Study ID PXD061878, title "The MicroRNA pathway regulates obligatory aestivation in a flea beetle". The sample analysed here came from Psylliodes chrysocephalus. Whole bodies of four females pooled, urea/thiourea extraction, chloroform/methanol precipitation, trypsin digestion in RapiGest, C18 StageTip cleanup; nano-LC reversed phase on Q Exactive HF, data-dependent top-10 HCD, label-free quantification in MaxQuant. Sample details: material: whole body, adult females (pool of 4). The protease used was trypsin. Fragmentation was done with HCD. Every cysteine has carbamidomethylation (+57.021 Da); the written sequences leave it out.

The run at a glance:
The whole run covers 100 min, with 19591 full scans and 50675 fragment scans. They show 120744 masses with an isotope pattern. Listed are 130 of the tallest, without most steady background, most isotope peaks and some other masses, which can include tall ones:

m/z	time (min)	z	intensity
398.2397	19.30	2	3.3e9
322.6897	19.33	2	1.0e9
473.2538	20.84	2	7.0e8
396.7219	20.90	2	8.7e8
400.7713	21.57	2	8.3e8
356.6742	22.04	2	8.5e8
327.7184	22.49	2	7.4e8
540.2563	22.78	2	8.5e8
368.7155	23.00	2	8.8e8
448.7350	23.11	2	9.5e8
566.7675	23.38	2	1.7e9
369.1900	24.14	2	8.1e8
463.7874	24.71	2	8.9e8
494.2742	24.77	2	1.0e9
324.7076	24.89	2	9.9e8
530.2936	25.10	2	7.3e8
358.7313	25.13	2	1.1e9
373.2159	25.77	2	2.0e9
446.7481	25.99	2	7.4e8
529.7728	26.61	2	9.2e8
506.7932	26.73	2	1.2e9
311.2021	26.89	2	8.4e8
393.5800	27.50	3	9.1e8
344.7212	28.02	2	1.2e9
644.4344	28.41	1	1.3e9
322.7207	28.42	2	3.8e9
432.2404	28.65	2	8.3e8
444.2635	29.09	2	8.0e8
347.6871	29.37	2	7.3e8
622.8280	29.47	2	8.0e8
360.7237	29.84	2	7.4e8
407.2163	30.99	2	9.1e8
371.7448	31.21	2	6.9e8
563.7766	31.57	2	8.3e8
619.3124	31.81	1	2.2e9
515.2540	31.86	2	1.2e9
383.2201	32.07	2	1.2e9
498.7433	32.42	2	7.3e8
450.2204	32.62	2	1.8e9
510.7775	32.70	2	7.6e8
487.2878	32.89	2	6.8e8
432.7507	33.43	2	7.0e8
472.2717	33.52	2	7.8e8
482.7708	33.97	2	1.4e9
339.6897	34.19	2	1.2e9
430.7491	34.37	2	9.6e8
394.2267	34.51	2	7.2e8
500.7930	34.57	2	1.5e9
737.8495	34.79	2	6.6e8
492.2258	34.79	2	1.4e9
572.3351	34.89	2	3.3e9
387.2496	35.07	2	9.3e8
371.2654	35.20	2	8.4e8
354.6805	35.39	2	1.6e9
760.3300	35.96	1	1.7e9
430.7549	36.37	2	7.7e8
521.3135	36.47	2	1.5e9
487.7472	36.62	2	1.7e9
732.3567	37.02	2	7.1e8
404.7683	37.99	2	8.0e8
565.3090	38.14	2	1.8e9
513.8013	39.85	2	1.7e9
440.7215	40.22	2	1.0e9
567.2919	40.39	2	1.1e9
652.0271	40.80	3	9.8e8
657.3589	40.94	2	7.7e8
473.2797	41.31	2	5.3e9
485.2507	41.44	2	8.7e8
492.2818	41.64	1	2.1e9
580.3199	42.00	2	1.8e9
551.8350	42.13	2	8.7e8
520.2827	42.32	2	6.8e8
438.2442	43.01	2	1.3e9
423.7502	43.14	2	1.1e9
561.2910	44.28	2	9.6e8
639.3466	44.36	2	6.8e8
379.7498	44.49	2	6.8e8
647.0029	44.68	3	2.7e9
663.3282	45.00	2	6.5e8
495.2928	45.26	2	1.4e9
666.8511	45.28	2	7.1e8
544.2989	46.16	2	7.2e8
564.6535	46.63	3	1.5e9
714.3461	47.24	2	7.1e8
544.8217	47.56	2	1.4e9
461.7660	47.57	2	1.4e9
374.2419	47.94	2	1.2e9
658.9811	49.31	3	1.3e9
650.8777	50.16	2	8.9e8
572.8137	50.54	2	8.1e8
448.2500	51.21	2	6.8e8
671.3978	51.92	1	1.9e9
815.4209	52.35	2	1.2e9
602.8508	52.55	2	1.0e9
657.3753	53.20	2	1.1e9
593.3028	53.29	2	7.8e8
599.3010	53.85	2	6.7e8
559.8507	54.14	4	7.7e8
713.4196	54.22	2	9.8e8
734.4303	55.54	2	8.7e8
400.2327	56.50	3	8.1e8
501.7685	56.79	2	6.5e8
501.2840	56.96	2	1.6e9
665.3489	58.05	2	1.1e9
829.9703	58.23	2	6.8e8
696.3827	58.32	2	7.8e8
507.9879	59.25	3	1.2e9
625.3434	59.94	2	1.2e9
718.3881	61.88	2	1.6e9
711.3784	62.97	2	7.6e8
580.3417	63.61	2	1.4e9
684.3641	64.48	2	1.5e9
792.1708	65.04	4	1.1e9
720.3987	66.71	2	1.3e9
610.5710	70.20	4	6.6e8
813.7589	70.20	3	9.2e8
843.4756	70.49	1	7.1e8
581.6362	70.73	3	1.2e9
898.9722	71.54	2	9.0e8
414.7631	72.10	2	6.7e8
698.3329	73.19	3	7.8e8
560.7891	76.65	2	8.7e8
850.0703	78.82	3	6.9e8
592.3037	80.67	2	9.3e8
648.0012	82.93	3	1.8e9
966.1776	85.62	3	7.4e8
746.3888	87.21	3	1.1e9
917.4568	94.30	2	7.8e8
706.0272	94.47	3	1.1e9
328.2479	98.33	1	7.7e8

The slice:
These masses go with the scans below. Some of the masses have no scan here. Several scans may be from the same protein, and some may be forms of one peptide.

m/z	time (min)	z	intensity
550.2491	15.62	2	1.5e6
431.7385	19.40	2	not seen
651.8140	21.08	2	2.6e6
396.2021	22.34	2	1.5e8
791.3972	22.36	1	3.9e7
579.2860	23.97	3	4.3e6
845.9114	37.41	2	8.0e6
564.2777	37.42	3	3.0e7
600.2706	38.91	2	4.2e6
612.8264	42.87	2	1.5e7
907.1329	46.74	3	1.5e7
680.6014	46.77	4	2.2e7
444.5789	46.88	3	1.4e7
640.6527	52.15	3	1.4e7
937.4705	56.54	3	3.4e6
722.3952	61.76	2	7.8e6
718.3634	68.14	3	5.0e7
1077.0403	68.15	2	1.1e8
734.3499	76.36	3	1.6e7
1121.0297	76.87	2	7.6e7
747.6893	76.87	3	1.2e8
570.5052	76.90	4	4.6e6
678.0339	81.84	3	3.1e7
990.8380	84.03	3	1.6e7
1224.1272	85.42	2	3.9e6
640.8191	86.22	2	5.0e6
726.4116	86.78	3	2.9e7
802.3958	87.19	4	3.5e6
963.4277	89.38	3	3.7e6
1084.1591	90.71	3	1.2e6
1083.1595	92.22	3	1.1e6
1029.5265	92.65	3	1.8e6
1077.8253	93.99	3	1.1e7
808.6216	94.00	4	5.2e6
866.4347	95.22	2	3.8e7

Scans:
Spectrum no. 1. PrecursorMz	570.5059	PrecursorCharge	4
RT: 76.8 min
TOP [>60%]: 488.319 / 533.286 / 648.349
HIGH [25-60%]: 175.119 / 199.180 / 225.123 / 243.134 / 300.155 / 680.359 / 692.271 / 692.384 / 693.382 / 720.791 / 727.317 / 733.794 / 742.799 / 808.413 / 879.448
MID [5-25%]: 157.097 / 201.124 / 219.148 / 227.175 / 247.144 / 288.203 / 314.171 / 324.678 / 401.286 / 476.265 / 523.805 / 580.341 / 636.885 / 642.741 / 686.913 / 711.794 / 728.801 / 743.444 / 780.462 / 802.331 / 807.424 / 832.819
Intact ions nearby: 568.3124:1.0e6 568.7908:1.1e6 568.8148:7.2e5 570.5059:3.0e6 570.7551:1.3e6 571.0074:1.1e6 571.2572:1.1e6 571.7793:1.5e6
Fragment annotation: 648.349: y5; 488.319: y4; 175.119: y1; 300.155: VEA internal; 401.286: y3; 288.203: y2; 314.171: EAI internal; 324.678: y5^2; 157.097: b2
Call: VGECVEAIDLGSDTFCSLIR and a calcium ion in place of two protons (+37.947 Da), position not fixed by the fragments
Estimated confidence: low
Not ruled out: nothing close

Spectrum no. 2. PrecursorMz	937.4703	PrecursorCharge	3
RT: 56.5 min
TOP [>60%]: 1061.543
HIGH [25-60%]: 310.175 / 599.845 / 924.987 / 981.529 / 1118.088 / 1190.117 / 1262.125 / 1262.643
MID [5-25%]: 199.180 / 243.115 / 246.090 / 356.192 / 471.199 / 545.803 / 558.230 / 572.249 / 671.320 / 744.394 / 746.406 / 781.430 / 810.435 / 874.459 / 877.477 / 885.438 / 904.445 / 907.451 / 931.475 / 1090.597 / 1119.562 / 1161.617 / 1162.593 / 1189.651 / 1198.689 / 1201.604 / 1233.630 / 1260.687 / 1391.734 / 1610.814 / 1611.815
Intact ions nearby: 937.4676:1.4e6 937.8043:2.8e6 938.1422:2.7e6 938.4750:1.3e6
Fragment annotation: 1061.543: y19^2; 924.987: y17^2; 1190.117: y22^2; 1118.088: y20^2; 310.175: y2; 1262.125: y24^2; 981.529: y18^2; 1161.617: y21^2; 1233.630: y23^2; 1090.597: y10; 874.459: y16^2; 931.475: prec-H2O^3; 877.477: y8; 1391.734: y13; 671.320: b8-H2O; 558.230: b7-H2O; 545.803: y10^2; 471.199: b6-H2O; 810.435: y15^2; 904.445: y26^3; 1189.651: y11; 1201.604: b24^2; 1260.687: y12; 885.438: y25^3; 246.090: GMG internal
Call: VGMGSGSICITQEVMAVGRPQATAVYK
Estimated confidence: very high
Not ruled out: nothing close

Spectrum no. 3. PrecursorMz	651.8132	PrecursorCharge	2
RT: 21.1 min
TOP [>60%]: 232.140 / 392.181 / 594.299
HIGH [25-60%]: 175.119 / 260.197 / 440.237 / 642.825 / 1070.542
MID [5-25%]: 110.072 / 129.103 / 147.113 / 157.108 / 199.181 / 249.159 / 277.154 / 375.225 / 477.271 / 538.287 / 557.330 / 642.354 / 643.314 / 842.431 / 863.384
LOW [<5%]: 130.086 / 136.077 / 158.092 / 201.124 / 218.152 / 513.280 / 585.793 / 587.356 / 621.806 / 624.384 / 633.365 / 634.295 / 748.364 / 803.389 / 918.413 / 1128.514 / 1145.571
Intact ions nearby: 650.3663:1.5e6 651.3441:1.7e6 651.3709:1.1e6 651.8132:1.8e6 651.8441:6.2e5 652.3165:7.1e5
Fragment annotation: 594.299: y9^2; 175.119: y1; 440.237: y3; 863.384: b7; 157.108: y1-H2O; 110.072: imm(H); 158.092: y1-NH3; 918.413: y7; 1128.514: b9; 748.364: b6; 201.124: a2; 585.793: y9-NH3^2; 803.389: y6
Call: DLRDTFDQHR
Estimated confidence: very high
Not ruled out: nothing close

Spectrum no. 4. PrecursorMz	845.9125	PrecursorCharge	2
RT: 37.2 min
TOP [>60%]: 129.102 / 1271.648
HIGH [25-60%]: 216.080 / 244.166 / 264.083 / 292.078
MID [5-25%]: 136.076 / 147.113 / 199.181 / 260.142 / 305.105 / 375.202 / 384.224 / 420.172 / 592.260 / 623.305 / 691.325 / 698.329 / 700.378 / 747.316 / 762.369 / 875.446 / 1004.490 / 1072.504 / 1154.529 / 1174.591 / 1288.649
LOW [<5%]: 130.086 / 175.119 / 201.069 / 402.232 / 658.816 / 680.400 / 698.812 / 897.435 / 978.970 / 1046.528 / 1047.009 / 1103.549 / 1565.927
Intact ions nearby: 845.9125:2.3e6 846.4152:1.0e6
Fragment annotation: 1271.648: y12; 129.102: y1-H2O; 264.083: a2; 292.078: b2; 244.166: y2; 700.378: y13^2; 592.260: y5; 260.142: MK internal; 420.172: b3; 1004.490: y9; 691.325: y6; 875.446: y8; 147.113: y1; 1174.591: y11; 375.202: y3; 762.369: y7; 130.086: y1-NH3; 658.816: b12^2; 1103.549: y10
Call: CMKPAVELAVGCMPK
Estimated confidence: very high
Not ruled out: nothing close

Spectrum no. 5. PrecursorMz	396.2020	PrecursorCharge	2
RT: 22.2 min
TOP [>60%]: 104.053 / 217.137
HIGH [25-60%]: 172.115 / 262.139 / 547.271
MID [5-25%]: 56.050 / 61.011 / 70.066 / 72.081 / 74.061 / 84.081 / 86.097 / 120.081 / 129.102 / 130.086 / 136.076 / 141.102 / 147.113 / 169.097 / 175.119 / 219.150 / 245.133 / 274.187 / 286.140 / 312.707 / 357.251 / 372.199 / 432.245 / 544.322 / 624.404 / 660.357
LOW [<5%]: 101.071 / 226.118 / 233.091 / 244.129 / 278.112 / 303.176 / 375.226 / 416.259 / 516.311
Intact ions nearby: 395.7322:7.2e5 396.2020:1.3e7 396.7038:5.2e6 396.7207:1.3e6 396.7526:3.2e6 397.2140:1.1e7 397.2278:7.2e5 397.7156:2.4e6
Fragment annotation: 217.137: a2; 104.053: imm(M); 547.271: y5; 262.139: y2; 86.097: imm(L/I); 147.113: y1; 432.245: y4; 660.357: y6; 245.133: b2; 129.102: y1-H2O; 84.081: imm(K-NH3); 286.140: LDG internal; 130.086: y1-NH3; 244.129: y2-H2O; 375.226: y3
Call: MLDGIDK
Estimated confidence: very high
Not ruled out: nothing close

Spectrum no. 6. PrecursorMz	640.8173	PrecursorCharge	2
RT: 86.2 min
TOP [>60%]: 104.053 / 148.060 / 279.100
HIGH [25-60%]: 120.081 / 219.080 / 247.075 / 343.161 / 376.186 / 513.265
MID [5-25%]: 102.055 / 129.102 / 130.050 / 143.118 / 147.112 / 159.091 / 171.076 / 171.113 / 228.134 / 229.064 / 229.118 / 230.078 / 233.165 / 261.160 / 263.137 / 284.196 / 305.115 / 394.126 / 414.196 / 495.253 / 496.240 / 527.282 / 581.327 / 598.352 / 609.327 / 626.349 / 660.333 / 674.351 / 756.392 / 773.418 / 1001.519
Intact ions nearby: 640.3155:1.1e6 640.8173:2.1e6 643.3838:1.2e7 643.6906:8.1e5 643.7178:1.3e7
Fragment annotation: 148.060: y1; 104.053: imm(M); 279.100: y2; 219.080: DM-CO internal; 120.081: imm(F); 376.186: DIF internal; 343.161: LND internal; 247.075: DM internal; 513.265: b5; 414.196: ALND internal; 130.050: y1-H2O; 229.118: DI internal; 171.113: b2; 102.055: imm(E); 496.240: b5-NH3; 233.165: IF-CO internal; 261.160: IF internal; 626.349: b6; 773.418: b7; 143.118: a2; 284.196: b3; 394.126: y3; 756.392: b7-NH3; 230.078: ND internal; 609.327: b6-NH3; 495.253: b5-H2O; 228.134: LN internal; 598.352: a6; 1001.519: b9
Call: VALNDIFLDME isolated at M+1
Estimated confidence: very high
Not ruled out: nothing close

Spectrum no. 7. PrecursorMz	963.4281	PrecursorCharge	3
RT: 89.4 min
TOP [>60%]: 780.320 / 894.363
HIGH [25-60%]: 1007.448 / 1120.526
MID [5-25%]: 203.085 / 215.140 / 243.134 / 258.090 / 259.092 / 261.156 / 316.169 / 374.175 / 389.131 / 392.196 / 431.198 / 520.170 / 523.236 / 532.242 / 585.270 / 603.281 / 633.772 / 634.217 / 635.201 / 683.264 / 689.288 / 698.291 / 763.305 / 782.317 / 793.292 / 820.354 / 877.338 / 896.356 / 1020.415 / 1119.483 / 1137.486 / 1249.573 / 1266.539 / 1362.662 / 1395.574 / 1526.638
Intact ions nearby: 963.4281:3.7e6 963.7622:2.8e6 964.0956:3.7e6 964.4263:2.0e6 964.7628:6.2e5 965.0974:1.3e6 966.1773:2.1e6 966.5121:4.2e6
Fragment annotation: 780.320: y6; 894.363: y7; 1007.448: y8; 1120.526: y9; 1395.574: b13; 1249.573: y10; 261.156: y2; 203.085: b2; 243.134: LE internal; 763.305: b7; 523.236: y4; 392.196: y3; 603.281: b6; 259.092: EE internal; 389.131: PCM internal; 1362.662: y11; 1119.483: b11-H2O; 374.175: EML internal; 258.090: PC internal; 532.242: b5; 877.338: y7-NH3; 431.198: b4; 1137.486: b11; 316.169: b3; 1020.415: b10-H2O; 1266.539: b12; 520.170: PCMM internal; 683.264: y5; 634.217: PCMMN internal; 585.270: b6-H2O; 215.140: LE-CO internal
Call: AMIDTACSSTVEEMLELLNPCMMNK
Estimated confidence: very high
Not ruled out: nothing close

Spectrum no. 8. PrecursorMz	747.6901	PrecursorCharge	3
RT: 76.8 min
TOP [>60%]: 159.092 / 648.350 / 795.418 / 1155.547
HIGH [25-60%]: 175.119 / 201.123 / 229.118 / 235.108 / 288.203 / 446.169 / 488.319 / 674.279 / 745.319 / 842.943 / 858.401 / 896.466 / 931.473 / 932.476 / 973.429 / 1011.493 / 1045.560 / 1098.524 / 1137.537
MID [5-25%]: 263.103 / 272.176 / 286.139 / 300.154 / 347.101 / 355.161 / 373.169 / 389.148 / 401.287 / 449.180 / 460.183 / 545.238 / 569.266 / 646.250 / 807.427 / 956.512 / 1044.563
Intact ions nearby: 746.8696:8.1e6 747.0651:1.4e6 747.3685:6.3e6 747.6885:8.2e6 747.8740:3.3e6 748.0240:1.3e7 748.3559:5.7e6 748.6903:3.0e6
Fragment annotation: 648.350: y5; 1155.547: y10; 795.418: y6; 896.466: y7; 973.429: b9; 745.319: b7; 488.319: y4; 1011.493: y8; 175.119: y1; 1098.524: y9; 229.118: VE internal; 1137.537: y10-H2O; 201.123: SL internal; 288.203: y2; 446.169: b4; 674.279: b6; 858.401: b8; 300.154: VEA internal; 545.238: b5; 286.139: b3; 347.101: GEC internal; 373.169: DLGS internal; 401.287: y3; 389.148: ECV internal; 460.183: CVEA internal; 569.266: y10-H2O^2
Call: VGECVEAIDLGSDTFCSLIR
Estimated confidence: very high
Not ruled out: nothing close

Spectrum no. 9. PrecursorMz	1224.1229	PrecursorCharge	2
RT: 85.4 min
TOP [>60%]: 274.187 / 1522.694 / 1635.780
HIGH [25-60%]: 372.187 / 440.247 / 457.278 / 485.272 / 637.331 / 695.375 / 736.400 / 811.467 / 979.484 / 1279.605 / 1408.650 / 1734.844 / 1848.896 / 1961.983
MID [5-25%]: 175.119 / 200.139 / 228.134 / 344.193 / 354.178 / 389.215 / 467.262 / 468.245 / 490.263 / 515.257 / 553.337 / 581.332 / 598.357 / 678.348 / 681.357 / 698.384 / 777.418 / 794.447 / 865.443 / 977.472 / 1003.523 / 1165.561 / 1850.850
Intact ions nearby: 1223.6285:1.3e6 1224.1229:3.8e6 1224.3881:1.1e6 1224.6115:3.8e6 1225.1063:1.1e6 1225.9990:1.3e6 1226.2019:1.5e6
Fragment annotation: 274.187: y2; 1635.780: y13; 1522.694: y12; 637.331: y5; 485.272: b5; 1848.896: y15; 372.187: b4; 1279.605: y10; 457.278: a5; 811.467: b8; 736.400: y6; 695.375: b7-NH3; 1408.650: y11; 1734.844: y14; 979.484: y8; 1961.983: y16; 794.447: b8-NH3; 468.245: b5-NH3; 490.263: y4; 175.119: y1; 1165.561: y9; 389.215: y3; 598.357: b6; 200.139: NI-CO internal; 228.134: NI internal; 581.332: b6-NH3; 865.443: y7; 344.193: a4; 467.262: b5-H2O; 354.178: b4-H2O
Call: LGSNILNVLNENWNEVFTDVR isolated at M+1
Estimated confidence: very high
Not ruled out: nothing close

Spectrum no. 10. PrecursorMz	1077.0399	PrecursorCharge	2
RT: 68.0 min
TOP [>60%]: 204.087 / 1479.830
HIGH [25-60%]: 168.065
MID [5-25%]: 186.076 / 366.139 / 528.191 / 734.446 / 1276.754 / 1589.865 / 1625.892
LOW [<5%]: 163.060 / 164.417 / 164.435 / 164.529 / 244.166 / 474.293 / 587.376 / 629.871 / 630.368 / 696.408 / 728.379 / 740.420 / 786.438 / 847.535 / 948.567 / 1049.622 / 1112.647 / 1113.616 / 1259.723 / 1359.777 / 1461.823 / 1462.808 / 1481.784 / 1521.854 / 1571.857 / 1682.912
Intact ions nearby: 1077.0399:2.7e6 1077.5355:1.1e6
Fragment annotation: 204.087: HexNAc; 1479.830: Y1; 168.065: HexNAc-2H2O; 366.139: HexHexNAc; 186.076: HexNAc-H2O; 1276.754: Y0; 1625.892: Y1+Fuc; 734.446: y6; 528.191: Hex2HexNAc; 1049.622: y9; 740.420: Y1^2; 847.535: y7; 786.438: b7-NH3; 1113.616: b10-NH3; 948.567: y8; 474.293: y4; 587.376: y5; 1682.912: Y2; 1112.647: b10-H2O
Call: LN[Glycan:HexNAc2Hex2Fuc1]TTIFLDLVK
Estimated confidence: high
Not ruled out: nothing close

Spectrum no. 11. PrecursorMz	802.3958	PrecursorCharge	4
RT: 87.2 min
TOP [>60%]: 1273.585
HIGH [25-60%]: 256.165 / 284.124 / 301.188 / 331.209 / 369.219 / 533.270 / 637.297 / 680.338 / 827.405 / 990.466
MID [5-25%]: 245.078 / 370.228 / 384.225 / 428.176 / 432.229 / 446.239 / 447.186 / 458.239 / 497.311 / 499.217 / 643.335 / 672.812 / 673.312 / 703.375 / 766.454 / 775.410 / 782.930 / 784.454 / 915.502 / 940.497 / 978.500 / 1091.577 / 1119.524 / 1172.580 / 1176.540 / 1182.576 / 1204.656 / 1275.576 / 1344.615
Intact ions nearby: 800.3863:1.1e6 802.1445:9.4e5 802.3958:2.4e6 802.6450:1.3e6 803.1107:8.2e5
Fragment annotation: 1273.585: y11; 637.297: y11^2; 680.338: y6; 533.270: y5; 827.405: y7; 256.165: b3; 331.209: y3; 990.466: y8; 284.124: PGE internal; 1176.540: y10; 784.454: b9; 497.311: b6; 1172.580: b13-H2O; 766.454: b9-H2O; 1344.615: y12; 673.312: y12^2 M+1; 447.186: PGEY internal; 915.502: b10; 672.812: y12^2; 1119.524: y9; 446.239: y4
Call: ALALGASTVMMGSLLAGTSEAPGEYFFSDGVR isolated at M+1
Estimated confidence: high
Not ruled out: nothing close

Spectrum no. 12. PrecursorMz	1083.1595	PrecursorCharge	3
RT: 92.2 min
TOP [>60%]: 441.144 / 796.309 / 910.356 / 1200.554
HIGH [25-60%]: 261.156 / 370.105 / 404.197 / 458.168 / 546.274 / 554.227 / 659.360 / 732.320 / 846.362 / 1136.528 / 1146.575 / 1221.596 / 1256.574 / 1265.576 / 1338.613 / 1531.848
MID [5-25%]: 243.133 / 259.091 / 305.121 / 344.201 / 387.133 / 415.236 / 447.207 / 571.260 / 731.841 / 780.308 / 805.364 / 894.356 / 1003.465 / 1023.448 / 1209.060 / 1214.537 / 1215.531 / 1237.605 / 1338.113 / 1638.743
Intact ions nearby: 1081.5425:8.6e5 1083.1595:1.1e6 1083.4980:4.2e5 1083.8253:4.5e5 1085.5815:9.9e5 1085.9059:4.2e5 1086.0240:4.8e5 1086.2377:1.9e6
Fragment annotation: 796.309: y6; 910.356: y7; 846.362: y7-CH4SO; 546.274: b5; 1265.576: y10; 659.360: b6; 732.320: y6-CH4SO; 1136.528: y9; 261.156: y2; 1023.448: y8; 415.236: b4; 1638.743: y13; 447.207: MAMI internal; 344.201: b3
Call: IVMAMIDTACSSTVEEMLELLNPCM[Oxidation]MNK
Estimated confidence: low
Not ruled out: IVMAMIDTACSSTVEEMLELLNPCMM[Oxidation]NK, low

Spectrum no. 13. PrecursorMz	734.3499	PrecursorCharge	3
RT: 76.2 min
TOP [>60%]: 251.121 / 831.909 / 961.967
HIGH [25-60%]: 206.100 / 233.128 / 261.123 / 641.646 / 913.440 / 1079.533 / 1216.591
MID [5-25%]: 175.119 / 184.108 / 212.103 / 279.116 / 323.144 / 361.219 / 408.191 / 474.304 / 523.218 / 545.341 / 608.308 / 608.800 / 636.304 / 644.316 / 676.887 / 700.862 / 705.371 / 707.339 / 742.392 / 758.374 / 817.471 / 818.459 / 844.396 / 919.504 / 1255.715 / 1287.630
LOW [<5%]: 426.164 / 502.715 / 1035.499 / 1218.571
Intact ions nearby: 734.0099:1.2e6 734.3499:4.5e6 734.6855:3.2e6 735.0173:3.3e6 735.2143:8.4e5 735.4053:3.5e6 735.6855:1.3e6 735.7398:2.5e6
Fragment annotation: 251.121: a2; 961.967: y16^2; 831.909: y14^2; 233.128: PY-CO internal; 913.440: y15^2; 1079.533: y9; 641.646: y16^3; 261.123: PY internal; 1216.591: y10; 523.218: PYFD internal; 1287.630: y11; 705.371: y6; 919.504: y8; 279.116: b2; 608.800: y10^2; 758.374: y13^2; 700.862: y12^2; 818.459: y7; 545.341: y5; 644.316: y11^2; 361.219: y3; 175.119: y1; 474.304: y4; 707.339: PYFDIA internal; 636.304: PYFDI internal; 408.191: FPY internal; 426.164: YFD internal; 1035.499: y17^2
Call: MFPYFDIAHCTLCALSVR
Estimated confidence: very high
Not ruled out: nothing close

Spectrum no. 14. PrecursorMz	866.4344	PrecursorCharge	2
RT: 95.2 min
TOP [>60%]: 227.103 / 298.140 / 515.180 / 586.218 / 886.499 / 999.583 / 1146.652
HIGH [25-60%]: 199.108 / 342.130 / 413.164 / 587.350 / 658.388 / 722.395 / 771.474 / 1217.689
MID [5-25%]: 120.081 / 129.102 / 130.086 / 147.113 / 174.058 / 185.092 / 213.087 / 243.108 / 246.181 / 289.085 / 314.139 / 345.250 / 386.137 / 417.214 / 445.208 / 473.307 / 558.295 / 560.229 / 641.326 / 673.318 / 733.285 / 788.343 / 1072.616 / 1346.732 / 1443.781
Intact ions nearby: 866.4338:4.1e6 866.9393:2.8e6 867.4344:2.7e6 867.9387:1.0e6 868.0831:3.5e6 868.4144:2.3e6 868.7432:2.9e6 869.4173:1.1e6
Fragment annotation: 227.103: PE internal; 298.140: PEA internal; 586.218: b5; 886.499: y8; 999.583: y9; 515.180: b4; 1146.652: y10; 658.388: y6; 342.130: DPE internal; 1217.689: y11; 587.350: y5; 771.474: y7; 722.395: y13^2; 199.108: PE-CO internal; 413.164: DPEA internal; 246.181: y2; 147.113: y1; 733.285: b6; 673.318: PEAFLD internal; 386.137: b3; 445.208: PEAF internal; 174.058: b1; 345.250: y3; 213.087: DP internal; 130.086: y1-NH3; 473.307: y4; 289.085: b2; 1346.732: y12; 120.081: imm(F); 129.102: y1-H2O; 558.295: PEAFL internal; 1443.781: y13; 185.092: DP-CO internal; 243.108: NQ internal
Call: [Acetyl]-MDPEAFLDIANQVVK
Estimated confidence: very high
Not ruled out: nothing close

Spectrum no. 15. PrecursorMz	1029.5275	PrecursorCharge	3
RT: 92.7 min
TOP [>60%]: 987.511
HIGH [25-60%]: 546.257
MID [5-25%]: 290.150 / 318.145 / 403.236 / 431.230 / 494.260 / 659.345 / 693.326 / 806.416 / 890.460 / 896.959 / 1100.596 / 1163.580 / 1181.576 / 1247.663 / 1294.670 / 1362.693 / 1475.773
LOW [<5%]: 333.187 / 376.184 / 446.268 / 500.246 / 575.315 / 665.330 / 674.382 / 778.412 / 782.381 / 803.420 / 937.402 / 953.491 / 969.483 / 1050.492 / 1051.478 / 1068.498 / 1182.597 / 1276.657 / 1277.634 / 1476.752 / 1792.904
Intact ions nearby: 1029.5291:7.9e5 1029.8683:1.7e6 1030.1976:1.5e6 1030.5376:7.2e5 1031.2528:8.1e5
Fragment annotation: 987.511: y9; 546.257: PGYID internal; 494.260: y9^2; 1362.693: y12; 1100.596: y10; 1294.670: b12; 896.959: y16^2; 318.145: PGY internal; 1181.576: b11; 1247.663: y11; 693.326: b7; 431.230: LPGY internal; 890.460: y8; 1163.580: b11-H2O; 1475.773: y13; 1068.498: b10; 1276.657: b12-H2O; 1050.492: b10-H2O; 674.382: y6; 575.315: y5; 953.491: y17^2; 446.268: y4; 803.420: y7; 1792.904: y16; 1277.634: b12-NH3; 1051.478: b10-NH3; 333.187: y3; 937.402: b9-H2O; 376.184: DFI internal
Call: GSGLTYNDFIILPGYIDFLPSEVELASR
Estimated confidence: very high
Not ruled out: nothing close

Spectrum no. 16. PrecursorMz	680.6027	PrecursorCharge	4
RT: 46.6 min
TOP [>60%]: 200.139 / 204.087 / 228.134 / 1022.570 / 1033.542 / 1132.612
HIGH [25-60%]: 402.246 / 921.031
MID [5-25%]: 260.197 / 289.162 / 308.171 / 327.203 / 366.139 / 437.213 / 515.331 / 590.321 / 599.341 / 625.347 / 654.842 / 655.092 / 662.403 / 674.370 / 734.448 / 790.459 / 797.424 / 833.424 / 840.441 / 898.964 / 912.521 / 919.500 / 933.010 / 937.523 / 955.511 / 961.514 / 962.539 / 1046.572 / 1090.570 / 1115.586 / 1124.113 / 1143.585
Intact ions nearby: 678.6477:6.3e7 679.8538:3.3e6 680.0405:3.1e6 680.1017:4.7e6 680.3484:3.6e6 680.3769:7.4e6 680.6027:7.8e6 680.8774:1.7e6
Fragment annotation: 1022.570: Y1^2; 204.087: HexNAc; 921.031: Y0^2; 734.448: y6; 366.139: HexHexNAc; 1090.570: b10-NH3; 308.171: b3; 1124.113: Y2^2; 437.213: b4
Call: AVHEKLNTTIFLDLVK, glycosylated (about 876 Da of glycan, composition uncertain), taking the precursor as the M+2 isotope peak
Estimated confidence: high
Not ruled out: nothing close

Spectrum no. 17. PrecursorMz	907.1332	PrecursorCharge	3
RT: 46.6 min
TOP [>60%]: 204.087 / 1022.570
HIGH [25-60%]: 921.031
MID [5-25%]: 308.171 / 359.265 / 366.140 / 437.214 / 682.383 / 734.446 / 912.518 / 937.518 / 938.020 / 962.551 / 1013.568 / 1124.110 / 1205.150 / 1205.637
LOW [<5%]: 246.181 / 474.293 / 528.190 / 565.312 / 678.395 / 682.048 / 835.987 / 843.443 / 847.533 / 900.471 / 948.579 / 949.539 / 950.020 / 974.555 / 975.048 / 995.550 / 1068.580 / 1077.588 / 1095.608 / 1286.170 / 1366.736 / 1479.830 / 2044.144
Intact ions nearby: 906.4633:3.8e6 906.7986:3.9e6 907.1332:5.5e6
Fragment annotation: 1022.570: Y1^2; 204.087: HexNAc; 921.031: Y0^2; 366.140: HexHexNAc; 1124.110: Y2^2; 682.383: Y1^3 M+1; 1205.150: Y3^2; 437.214: b4; 308.171: b3; 734.446: y6; 359.265: y3; 678.395: b6; 2044.144: Y1; 682.048: Y1^3; 565.312: b5; 528.190: Hex2HexNAc; 474.293: y4; 246.181: y2; 847.533: y7; 1095.608: Y1+Fuc^2; 948.579: y8; 835.987: y14^2; 1286.170: Y4^2
Call: AVHEKLN[Glycan:HexNAc2Hex2Fuc1]TTIFLDLVK isolated at M+2
Estimated confidence: high
Not ruled out: nothing close

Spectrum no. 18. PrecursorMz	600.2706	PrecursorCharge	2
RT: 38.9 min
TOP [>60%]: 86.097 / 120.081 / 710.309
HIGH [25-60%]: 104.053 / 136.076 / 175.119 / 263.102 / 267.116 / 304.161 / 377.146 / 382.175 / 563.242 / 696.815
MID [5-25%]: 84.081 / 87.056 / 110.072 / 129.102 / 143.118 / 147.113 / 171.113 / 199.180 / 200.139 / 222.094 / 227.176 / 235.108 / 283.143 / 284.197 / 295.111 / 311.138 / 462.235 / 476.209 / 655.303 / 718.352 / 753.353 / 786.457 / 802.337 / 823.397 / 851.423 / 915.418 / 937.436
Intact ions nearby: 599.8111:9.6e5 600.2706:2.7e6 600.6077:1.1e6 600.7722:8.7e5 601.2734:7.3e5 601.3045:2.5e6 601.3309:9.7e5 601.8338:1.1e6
Fragment annotation: 120.081: imm(F); 86.097: imm(L/I); 710.309: y6; 304.161: y2; 563.242: y5; 377.146: b3; 175.119: y1; 263.102: b2; 235.108: a2; 937.436: y8; 823.397: y7; 462.235: NLFS internal; 87.056: imm(N); 476.209: y4
Call: FDNLFSGDER
Estimated confidence: very high
Not ruled out: nothing close
Likely also present: GLLLM[Oxidation]DTTYR/2 at m/z 599.81, with 171.113: b2; 284.197: b3; 655.303: y5; 802.337: y6; 915.418: y7

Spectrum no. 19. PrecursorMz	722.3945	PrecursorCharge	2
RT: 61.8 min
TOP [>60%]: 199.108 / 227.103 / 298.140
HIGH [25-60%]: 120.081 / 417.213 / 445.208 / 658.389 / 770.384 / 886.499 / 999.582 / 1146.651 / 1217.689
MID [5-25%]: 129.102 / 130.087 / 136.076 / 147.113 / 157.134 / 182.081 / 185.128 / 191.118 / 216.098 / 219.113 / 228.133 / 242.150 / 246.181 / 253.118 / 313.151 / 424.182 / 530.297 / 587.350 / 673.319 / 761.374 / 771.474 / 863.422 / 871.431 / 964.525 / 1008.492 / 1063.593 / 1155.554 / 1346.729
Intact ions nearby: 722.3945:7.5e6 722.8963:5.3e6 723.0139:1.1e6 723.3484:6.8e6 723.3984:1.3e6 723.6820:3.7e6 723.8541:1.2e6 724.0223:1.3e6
Against scan 14, this peptide measures about 288.08 Da lighter. The peaks in common include scan 14's y5, y6, y7, y8, y9, y10, y11 and y12. Shifted by that mass: scan 14's b4 to 227.103 (b2 here), b5 to 298.140 (b3 here), b6 to 445.208 (b4 here).
Fragment annotation: 227.103: b2; 298.140: b3; 199.108: a2; 886.499: y8; 999.582: y9; 1217.689: y11; 658.389: y6; 1146.651: y10; 445.208: b4; 417.213: a4; 120.081: imm(F); 771.474: y7; 147.113: y1; 673.319: b6; 587.350: y5; 129.102: y1-H2O; 157.134: IA-CO internal; 246.181: y2; 1346.729: y12; 185.128: IA internal; 219.113: AF internal; 228.133: QV internal; 191.118: AF-CO internal; 130.087: y1-NH3
Call: PEAFLDIANQVVK
Estimated confidence: very high
Not ruled out: nothing close

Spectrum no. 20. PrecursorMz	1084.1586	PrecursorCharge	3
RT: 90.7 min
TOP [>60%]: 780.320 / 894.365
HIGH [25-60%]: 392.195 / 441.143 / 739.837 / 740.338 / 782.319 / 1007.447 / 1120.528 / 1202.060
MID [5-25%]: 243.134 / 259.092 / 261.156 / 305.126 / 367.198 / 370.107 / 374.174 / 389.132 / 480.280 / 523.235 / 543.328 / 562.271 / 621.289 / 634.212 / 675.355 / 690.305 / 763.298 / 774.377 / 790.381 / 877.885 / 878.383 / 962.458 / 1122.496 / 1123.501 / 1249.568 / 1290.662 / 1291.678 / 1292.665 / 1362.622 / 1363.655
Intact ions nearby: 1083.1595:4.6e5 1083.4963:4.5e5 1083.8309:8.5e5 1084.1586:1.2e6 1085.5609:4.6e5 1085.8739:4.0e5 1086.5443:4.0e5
Fragment annotation: 780.320: y6; 894.365: y7; 1007.447: y8; 1120.528: y9; 392.195: y3; 1249.568: y10; 675.355: b6; 259.092: EE internal; 523.235: y4; 562.271: b5; 243.134: LE internal; 261.156: y2; 962.458: b9; 790.381: b7; 389.132: PCM internal; 1123.501: b10 M+1; 763.298: y6-NH3; 1122.496: b10; 634.212: PCMMN internal; 374.174: EML internal
Call: IVM[Oxidation]AMIDTACSSTVEEMLELLNPCMMNK isolated at M+3
Estimated confidence: low
Not ruled out: IVMAM[Oxidation]IDTACSSTVEEMLELLNPCMMNK isolated at M+3, low

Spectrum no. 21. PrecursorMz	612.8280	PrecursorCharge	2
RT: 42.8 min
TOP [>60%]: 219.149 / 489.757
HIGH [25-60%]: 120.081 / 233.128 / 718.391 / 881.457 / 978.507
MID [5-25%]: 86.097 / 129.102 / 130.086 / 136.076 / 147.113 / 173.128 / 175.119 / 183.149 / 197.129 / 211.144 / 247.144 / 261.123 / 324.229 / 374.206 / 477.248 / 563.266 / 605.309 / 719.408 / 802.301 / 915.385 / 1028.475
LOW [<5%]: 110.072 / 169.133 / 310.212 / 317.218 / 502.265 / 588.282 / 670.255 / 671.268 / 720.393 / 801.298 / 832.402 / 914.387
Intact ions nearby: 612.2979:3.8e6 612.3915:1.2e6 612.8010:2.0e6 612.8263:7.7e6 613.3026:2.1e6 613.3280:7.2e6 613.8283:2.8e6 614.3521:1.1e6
Fragment annotation: 489.757: y8^2; 219.149: a2; 120.081: imm(F); 978.507: y8; 233.128: PY-CO internal; 718.391: y6; 881.457: y7; 261.123: PY internal; 86.097: imm(L/I); 247.144: b2; 147.113: y1; 477.248: y4; 605.309: y5; 197.129: VP internal; 129.102: y1-H2O; 136.076: imm(Y); 130.086: y1-NH3; 374.206: PYL internal; 169.133: VP-CO internal; 588.282: y5-NH3; 502.265: PYLQ internal; 317.218: y3
Call: FVPYLQCGIK
Estimated confidence: very high
Not ruled out: nothing close

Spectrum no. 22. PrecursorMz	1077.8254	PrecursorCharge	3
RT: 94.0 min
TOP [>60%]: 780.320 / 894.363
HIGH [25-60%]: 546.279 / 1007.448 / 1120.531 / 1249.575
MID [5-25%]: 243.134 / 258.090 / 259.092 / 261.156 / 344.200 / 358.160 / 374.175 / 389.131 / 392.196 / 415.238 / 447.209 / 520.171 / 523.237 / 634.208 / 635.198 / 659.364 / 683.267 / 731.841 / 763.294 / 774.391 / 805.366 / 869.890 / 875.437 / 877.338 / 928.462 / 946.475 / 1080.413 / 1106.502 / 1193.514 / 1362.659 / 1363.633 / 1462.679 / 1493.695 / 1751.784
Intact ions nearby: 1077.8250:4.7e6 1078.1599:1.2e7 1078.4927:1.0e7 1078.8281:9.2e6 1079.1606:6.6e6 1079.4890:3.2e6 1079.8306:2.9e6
Relative to scan 7, this peptide measures about 343.19 Da heavier. The peaks in common include that scan's y4, y5, y6, y7, y8, y9, y10 and y11. Shifted by that mass: that scan's b2 to 546.279 (b5 here), b3 to 659.364 (b6 here), b4 to 774.391 (b7 here), b5 to 875.437 (b8 here), b6 to 946.475 (b9 here).
Fragment annotation: 780.320: y6; 894.363: y7; 1007.448: y8; 546.279: b5; 1249.575: y10; 1120.531: y9; 415.238: b4; 659.364: b6; 392.196: y3; 261.156: y2; 344.200: b3; 1362.659: y11; 523.237: y4; 259.092: EE internal; 946.475: b9; 875.437: b8; 243.134: LE internal; 877.338: y7-NH3; 389.131: PCM internal; 928.462: b9-H2O; 763.294: y6-NH3; 774.391: b7; 447.209: MAMI internal; 258.090: PC internal; 520.171: PCMM internal; 374.175: EML internal; 1493.695: y12; 1462.679: b14-H2O; 1751.784: y14; 1106.502: b10; 683.267: y5; 358.160: VEE internal
Call: IVMAMIDTACSSTVEEMLELLNPCMMNK
Estimated confidence: very high
Not ruled out: nothing close

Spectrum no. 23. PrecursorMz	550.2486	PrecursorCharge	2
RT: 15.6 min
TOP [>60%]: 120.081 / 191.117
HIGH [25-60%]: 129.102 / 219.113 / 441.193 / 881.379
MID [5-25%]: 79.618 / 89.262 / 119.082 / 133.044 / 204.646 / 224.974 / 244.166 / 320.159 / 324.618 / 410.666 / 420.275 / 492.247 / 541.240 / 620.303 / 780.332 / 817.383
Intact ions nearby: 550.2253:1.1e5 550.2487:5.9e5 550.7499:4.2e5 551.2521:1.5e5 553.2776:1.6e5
Fragment annotation: 191.117: a2; 120.081: imm(F); 219.113: b2; 881.379: y7; 441.193: y7^2; 129.102: y1-H2O; 492.247: y4; 244.166: y2; 620.303: y5; 817.383: y7-CH4SO; 780.332: y6; 541.240: prec-H2O^2; 320.159: b3; 133.044: imm(C(cam))
Call: AFTCQTM[Oxidation]PK
Estimated confidence: very high
Not ruled out: nothing close

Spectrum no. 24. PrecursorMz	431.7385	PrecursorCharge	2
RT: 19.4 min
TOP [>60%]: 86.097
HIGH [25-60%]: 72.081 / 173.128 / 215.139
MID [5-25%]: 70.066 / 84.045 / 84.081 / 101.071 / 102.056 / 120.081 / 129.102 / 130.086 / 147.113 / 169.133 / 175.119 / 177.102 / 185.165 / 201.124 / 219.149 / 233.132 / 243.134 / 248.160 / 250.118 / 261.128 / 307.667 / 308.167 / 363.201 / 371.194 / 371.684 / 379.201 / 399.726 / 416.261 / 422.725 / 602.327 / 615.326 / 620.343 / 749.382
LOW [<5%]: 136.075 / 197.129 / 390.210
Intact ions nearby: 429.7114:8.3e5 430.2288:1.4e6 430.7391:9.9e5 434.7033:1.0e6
Fragment annotation: 86.097: imm(L/I); 215.139: a2; 147.113: y1; 129.102: y1-H2O; 602.327: y5-H2O; 243.134: b2; 379.201: y3; 620.343: y5; 84.081: imm(K-NH3); 248.160: y2; 102.056: imm(E); 130.086: y1-NH3; 101.071: imm(Q); 371.194: b3; 749.382: y6; 84.045: imm(E-H2O)
Call: LEQIMTK
Estimated confidence: very high
Not ruled out: nothing close

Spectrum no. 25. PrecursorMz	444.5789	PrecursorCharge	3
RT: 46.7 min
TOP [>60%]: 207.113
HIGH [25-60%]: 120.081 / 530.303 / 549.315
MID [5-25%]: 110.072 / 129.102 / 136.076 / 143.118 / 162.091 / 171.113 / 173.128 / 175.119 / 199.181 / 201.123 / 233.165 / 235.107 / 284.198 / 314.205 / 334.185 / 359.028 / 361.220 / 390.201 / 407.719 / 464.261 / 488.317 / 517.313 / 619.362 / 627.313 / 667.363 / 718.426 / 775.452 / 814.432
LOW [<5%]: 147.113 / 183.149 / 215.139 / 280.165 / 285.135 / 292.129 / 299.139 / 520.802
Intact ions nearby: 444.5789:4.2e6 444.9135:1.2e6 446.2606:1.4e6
Fragment annotation: 207.113: a2; 120.081: imm(F); 549.315: y10^2; 530.303: y5; 334.185: y6^2; 667.363: y6; 814.432: y7; 175.119: y1; 464.261: y8^2; 235.107: b2; 407.719: y7^2; 171.113: GL internal; 110.072: imm(H); 284.198: GLI internal; 143.118: GL-CO internal; 285.135: FH internal; 520.802: y9^2; 292.129: b3
Call: SFGLIFHGLANR
Estimated confidence: very high
Not ruled out: nothing close

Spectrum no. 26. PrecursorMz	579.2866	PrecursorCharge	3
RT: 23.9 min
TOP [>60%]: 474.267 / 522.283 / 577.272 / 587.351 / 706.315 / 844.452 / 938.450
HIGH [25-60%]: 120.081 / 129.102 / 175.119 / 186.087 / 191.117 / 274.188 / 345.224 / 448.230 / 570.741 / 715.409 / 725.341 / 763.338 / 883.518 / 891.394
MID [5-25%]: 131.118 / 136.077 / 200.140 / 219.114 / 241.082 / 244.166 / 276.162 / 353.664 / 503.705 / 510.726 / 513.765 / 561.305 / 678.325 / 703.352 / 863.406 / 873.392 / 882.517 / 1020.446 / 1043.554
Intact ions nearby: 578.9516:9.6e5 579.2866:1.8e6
Fragment annotation: 522.283: y9^2; 120.081: imm(F); 175.119: y1; 891.394: b7; 241.082: b2-H2O; 1020.446: b8; 1043.554: y9; 513.765: y9-NH3^2; 873.392: b7-H2O; 510.726: b8^2
Call: EEFEREAEKTGRPR isolated at M+2
Estimated confidence: very low
Not ruled out: nothing close

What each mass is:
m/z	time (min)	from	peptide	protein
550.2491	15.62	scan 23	AFTCQTM[Oxidation]PK	Uncharacterized protein (A0A9P0CKX7)
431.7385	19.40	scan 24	LEQIMTK	Inosine-5'-monophosphate dehydrogenase (A0A9P0CPT9)
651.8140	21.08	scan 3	DLRDTFDQHR	Uncharacterized protein (A0A9P0CKX7)
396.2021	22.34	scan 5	MLDGIDK	Uncharacterized protein (A0A9P0CKX7)
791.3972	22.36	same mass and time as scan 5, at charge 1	MLDGIDK	Uncharacterized protein (A0A9P0CKX7)
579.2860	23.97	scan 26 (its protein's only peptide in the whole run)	EEFEREAEKTGRPR isolated at M+2 (only a guess)	chitinase (A0A9P0CH91), if the peptide is right (rests on one peptide)
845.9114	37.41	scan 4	CMKPAVELAVGCMPK	Uncharacterized protein (A0A9P0CKX7)
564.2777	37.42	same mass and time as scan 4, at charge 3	CMKPAVELAVGCMPK	Uncharacterized protein (A0A9P0CKX7)
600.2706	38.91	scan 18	FDNLFSGDER	Protein takeout (A0A9P0D4S7)
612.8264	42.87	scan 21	FVPYLQCGIK	Inosine-5'-monophosphate dehydrogenase (A0A9P0CPT9)
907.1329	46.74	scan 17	AVHEKLN[Glycan:HexNAc2Hex2Fuc1]TTIFLDLVK isolated at M+2	Uncharacterized protein (A0A9P0CKX7)
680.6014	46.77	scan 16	AVHEKLNTTIFLDLVK, glycosylated (about 876 Da of glycan, composition uncertain), taking the precursor as the M+2 isotope peak	Uncharacterized protein (A0A9P0CKX7)
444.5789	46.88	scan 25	SFGLIFHGLANR	Protein takeout (A0A9P0D4S7)
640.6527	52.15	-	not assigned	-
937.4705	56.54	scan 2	VGMGSGSICITQEVMAVGRPQATAVYK	Inosine-5'-monophosphate dehydrogenase (A0A9P0CPT9)
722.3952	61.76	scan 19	PEAFLDIANQVVK	Trimeric intracellular cation channel type 1B.1 (A0A9P0CDR7)
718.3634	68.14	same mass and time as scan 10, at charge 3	LN[Glycan:HexNAc2Hex2Fuc1]TTIFLDLVK	Uncharacterized protein (A0A9P0CKX7)
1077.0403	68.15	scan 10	LN[Glycan:HexNAc2Hex2Fuc1]TTIFLDLVK	Uncharacterized protein (A0A9P0CKX7)
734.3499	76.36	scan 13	MFPYFDIAHCTLCALSVR	Trimeric intracellular cation channel type 1B.1 (A0A9P0CDR7)
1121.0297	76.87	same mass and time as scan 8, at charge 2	VGECVEAIDLGSDTFCSLIR	Uncharacterized protein (A0A9P0CKX7)
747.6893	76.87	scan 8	VGECVEAIDLGSDTFCSLIR	Uncharacterized protein (A0A9P0CKX7)
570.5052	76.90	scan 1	VGECVEAIDLGSDTFCSLIR with a calcium ion in place of two protons (+37.947 Da) (unlocalised) (only a guess)	Uncharacterized protein (A0A9P0CKX7), if the peptide is right
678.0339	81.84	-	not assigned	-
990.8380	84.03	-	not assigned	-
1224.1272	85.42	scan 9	LGSNILNVLNENWNEVFTDVR isolated at M+1	Protein takeout (A0A9P0D4S7)
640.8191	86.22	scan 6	VALNDIFLDME isolated at M+1	Protein takeout (A0A9P0D4S7)
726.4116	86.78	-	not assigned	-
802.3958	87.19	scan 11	ALALGASTVMMGSLLAGTSEAPGEYFFSDGVR isolated at M+1	Inosine-5'-monophosphate dehydrogenase (A0A9P0CPT9)
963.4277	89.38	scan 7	AMIDTACSSTVEEMLELLNPCMMNK	Uncharacterized protein (A0A9P0CKX7)
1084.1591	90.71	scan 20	IVM[Oxidation]AMIDTACSSTVEEMLELLNPCMMNK isolated at M+3 (site uncertain)	Uncharacterized protein (A0A9P0CKX7)
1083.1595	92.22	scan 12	IVMAMIDTACSSTVEEMLELLNPCM[Oxidation]MNK (site uncertain)	Uncharacterized protein (A0A9P0CKX7)
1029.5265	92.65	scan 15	GSGLTYNDFIILPGYIDFLPSEVELASR	Inosine-5'-monophosphate dehydrogenase (A0A9P0CPT9)
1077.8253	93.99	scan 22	IVMAMIDTACSSTVEEMLELLNPCMMNK	Uncharacterized protein (A0A9P0CKX7)
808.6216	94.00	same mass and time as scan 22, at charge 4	IVMAMIDTACSSTVEEMLELLNPCMMNK	Uncharacterized protein (A0A9P0CKX7)
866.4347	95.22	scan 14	[Acetyl]-MDPEAFLDIANQVVK	Trimeric intracellular cation channel type 1B.1 (A0A9P0CDR7)

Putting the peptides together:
- Scans 2, 11, 15, 21 and 24: 5 peptides of Inosine-5'-monophosphate dehydrogenase (PSYICH_LOCUS4402, A0A9P0CPT9). These scans cover residues 43-70, 192-198, 340-366, 393-424 and 477-486 of its 535 residues.
- Scans 3, 4, 5, 7, 8, 10, 12, 16, 17, 20, 22 and 23: 9 peptides of Uncharacterized protein (PSYICH_LOCUS2975, A0A9P0CKX7). These scans cover residues 37-52, 75-94, 100-114, 126-153, 164-173, 180-188 and 213-219 of its 231 residues. Scan 1 may belong here too.
- Scans 6, 9, 18 and 25: 4 peptides of Protein takeout (PSYICH_LOCUS9915, A0A9P0D4S7). These scans cover residues 189-219, 225-236 and 241-251 of its 251 residues.
- Scans 13, 14 and 19: 3 peptides of Trimeric intracellular cation channel type 1B.1 (PSYICH_LOCUS58, A0A9P0CDR7). These scans cover residues 1-15 and 18-35 of its 276 residues.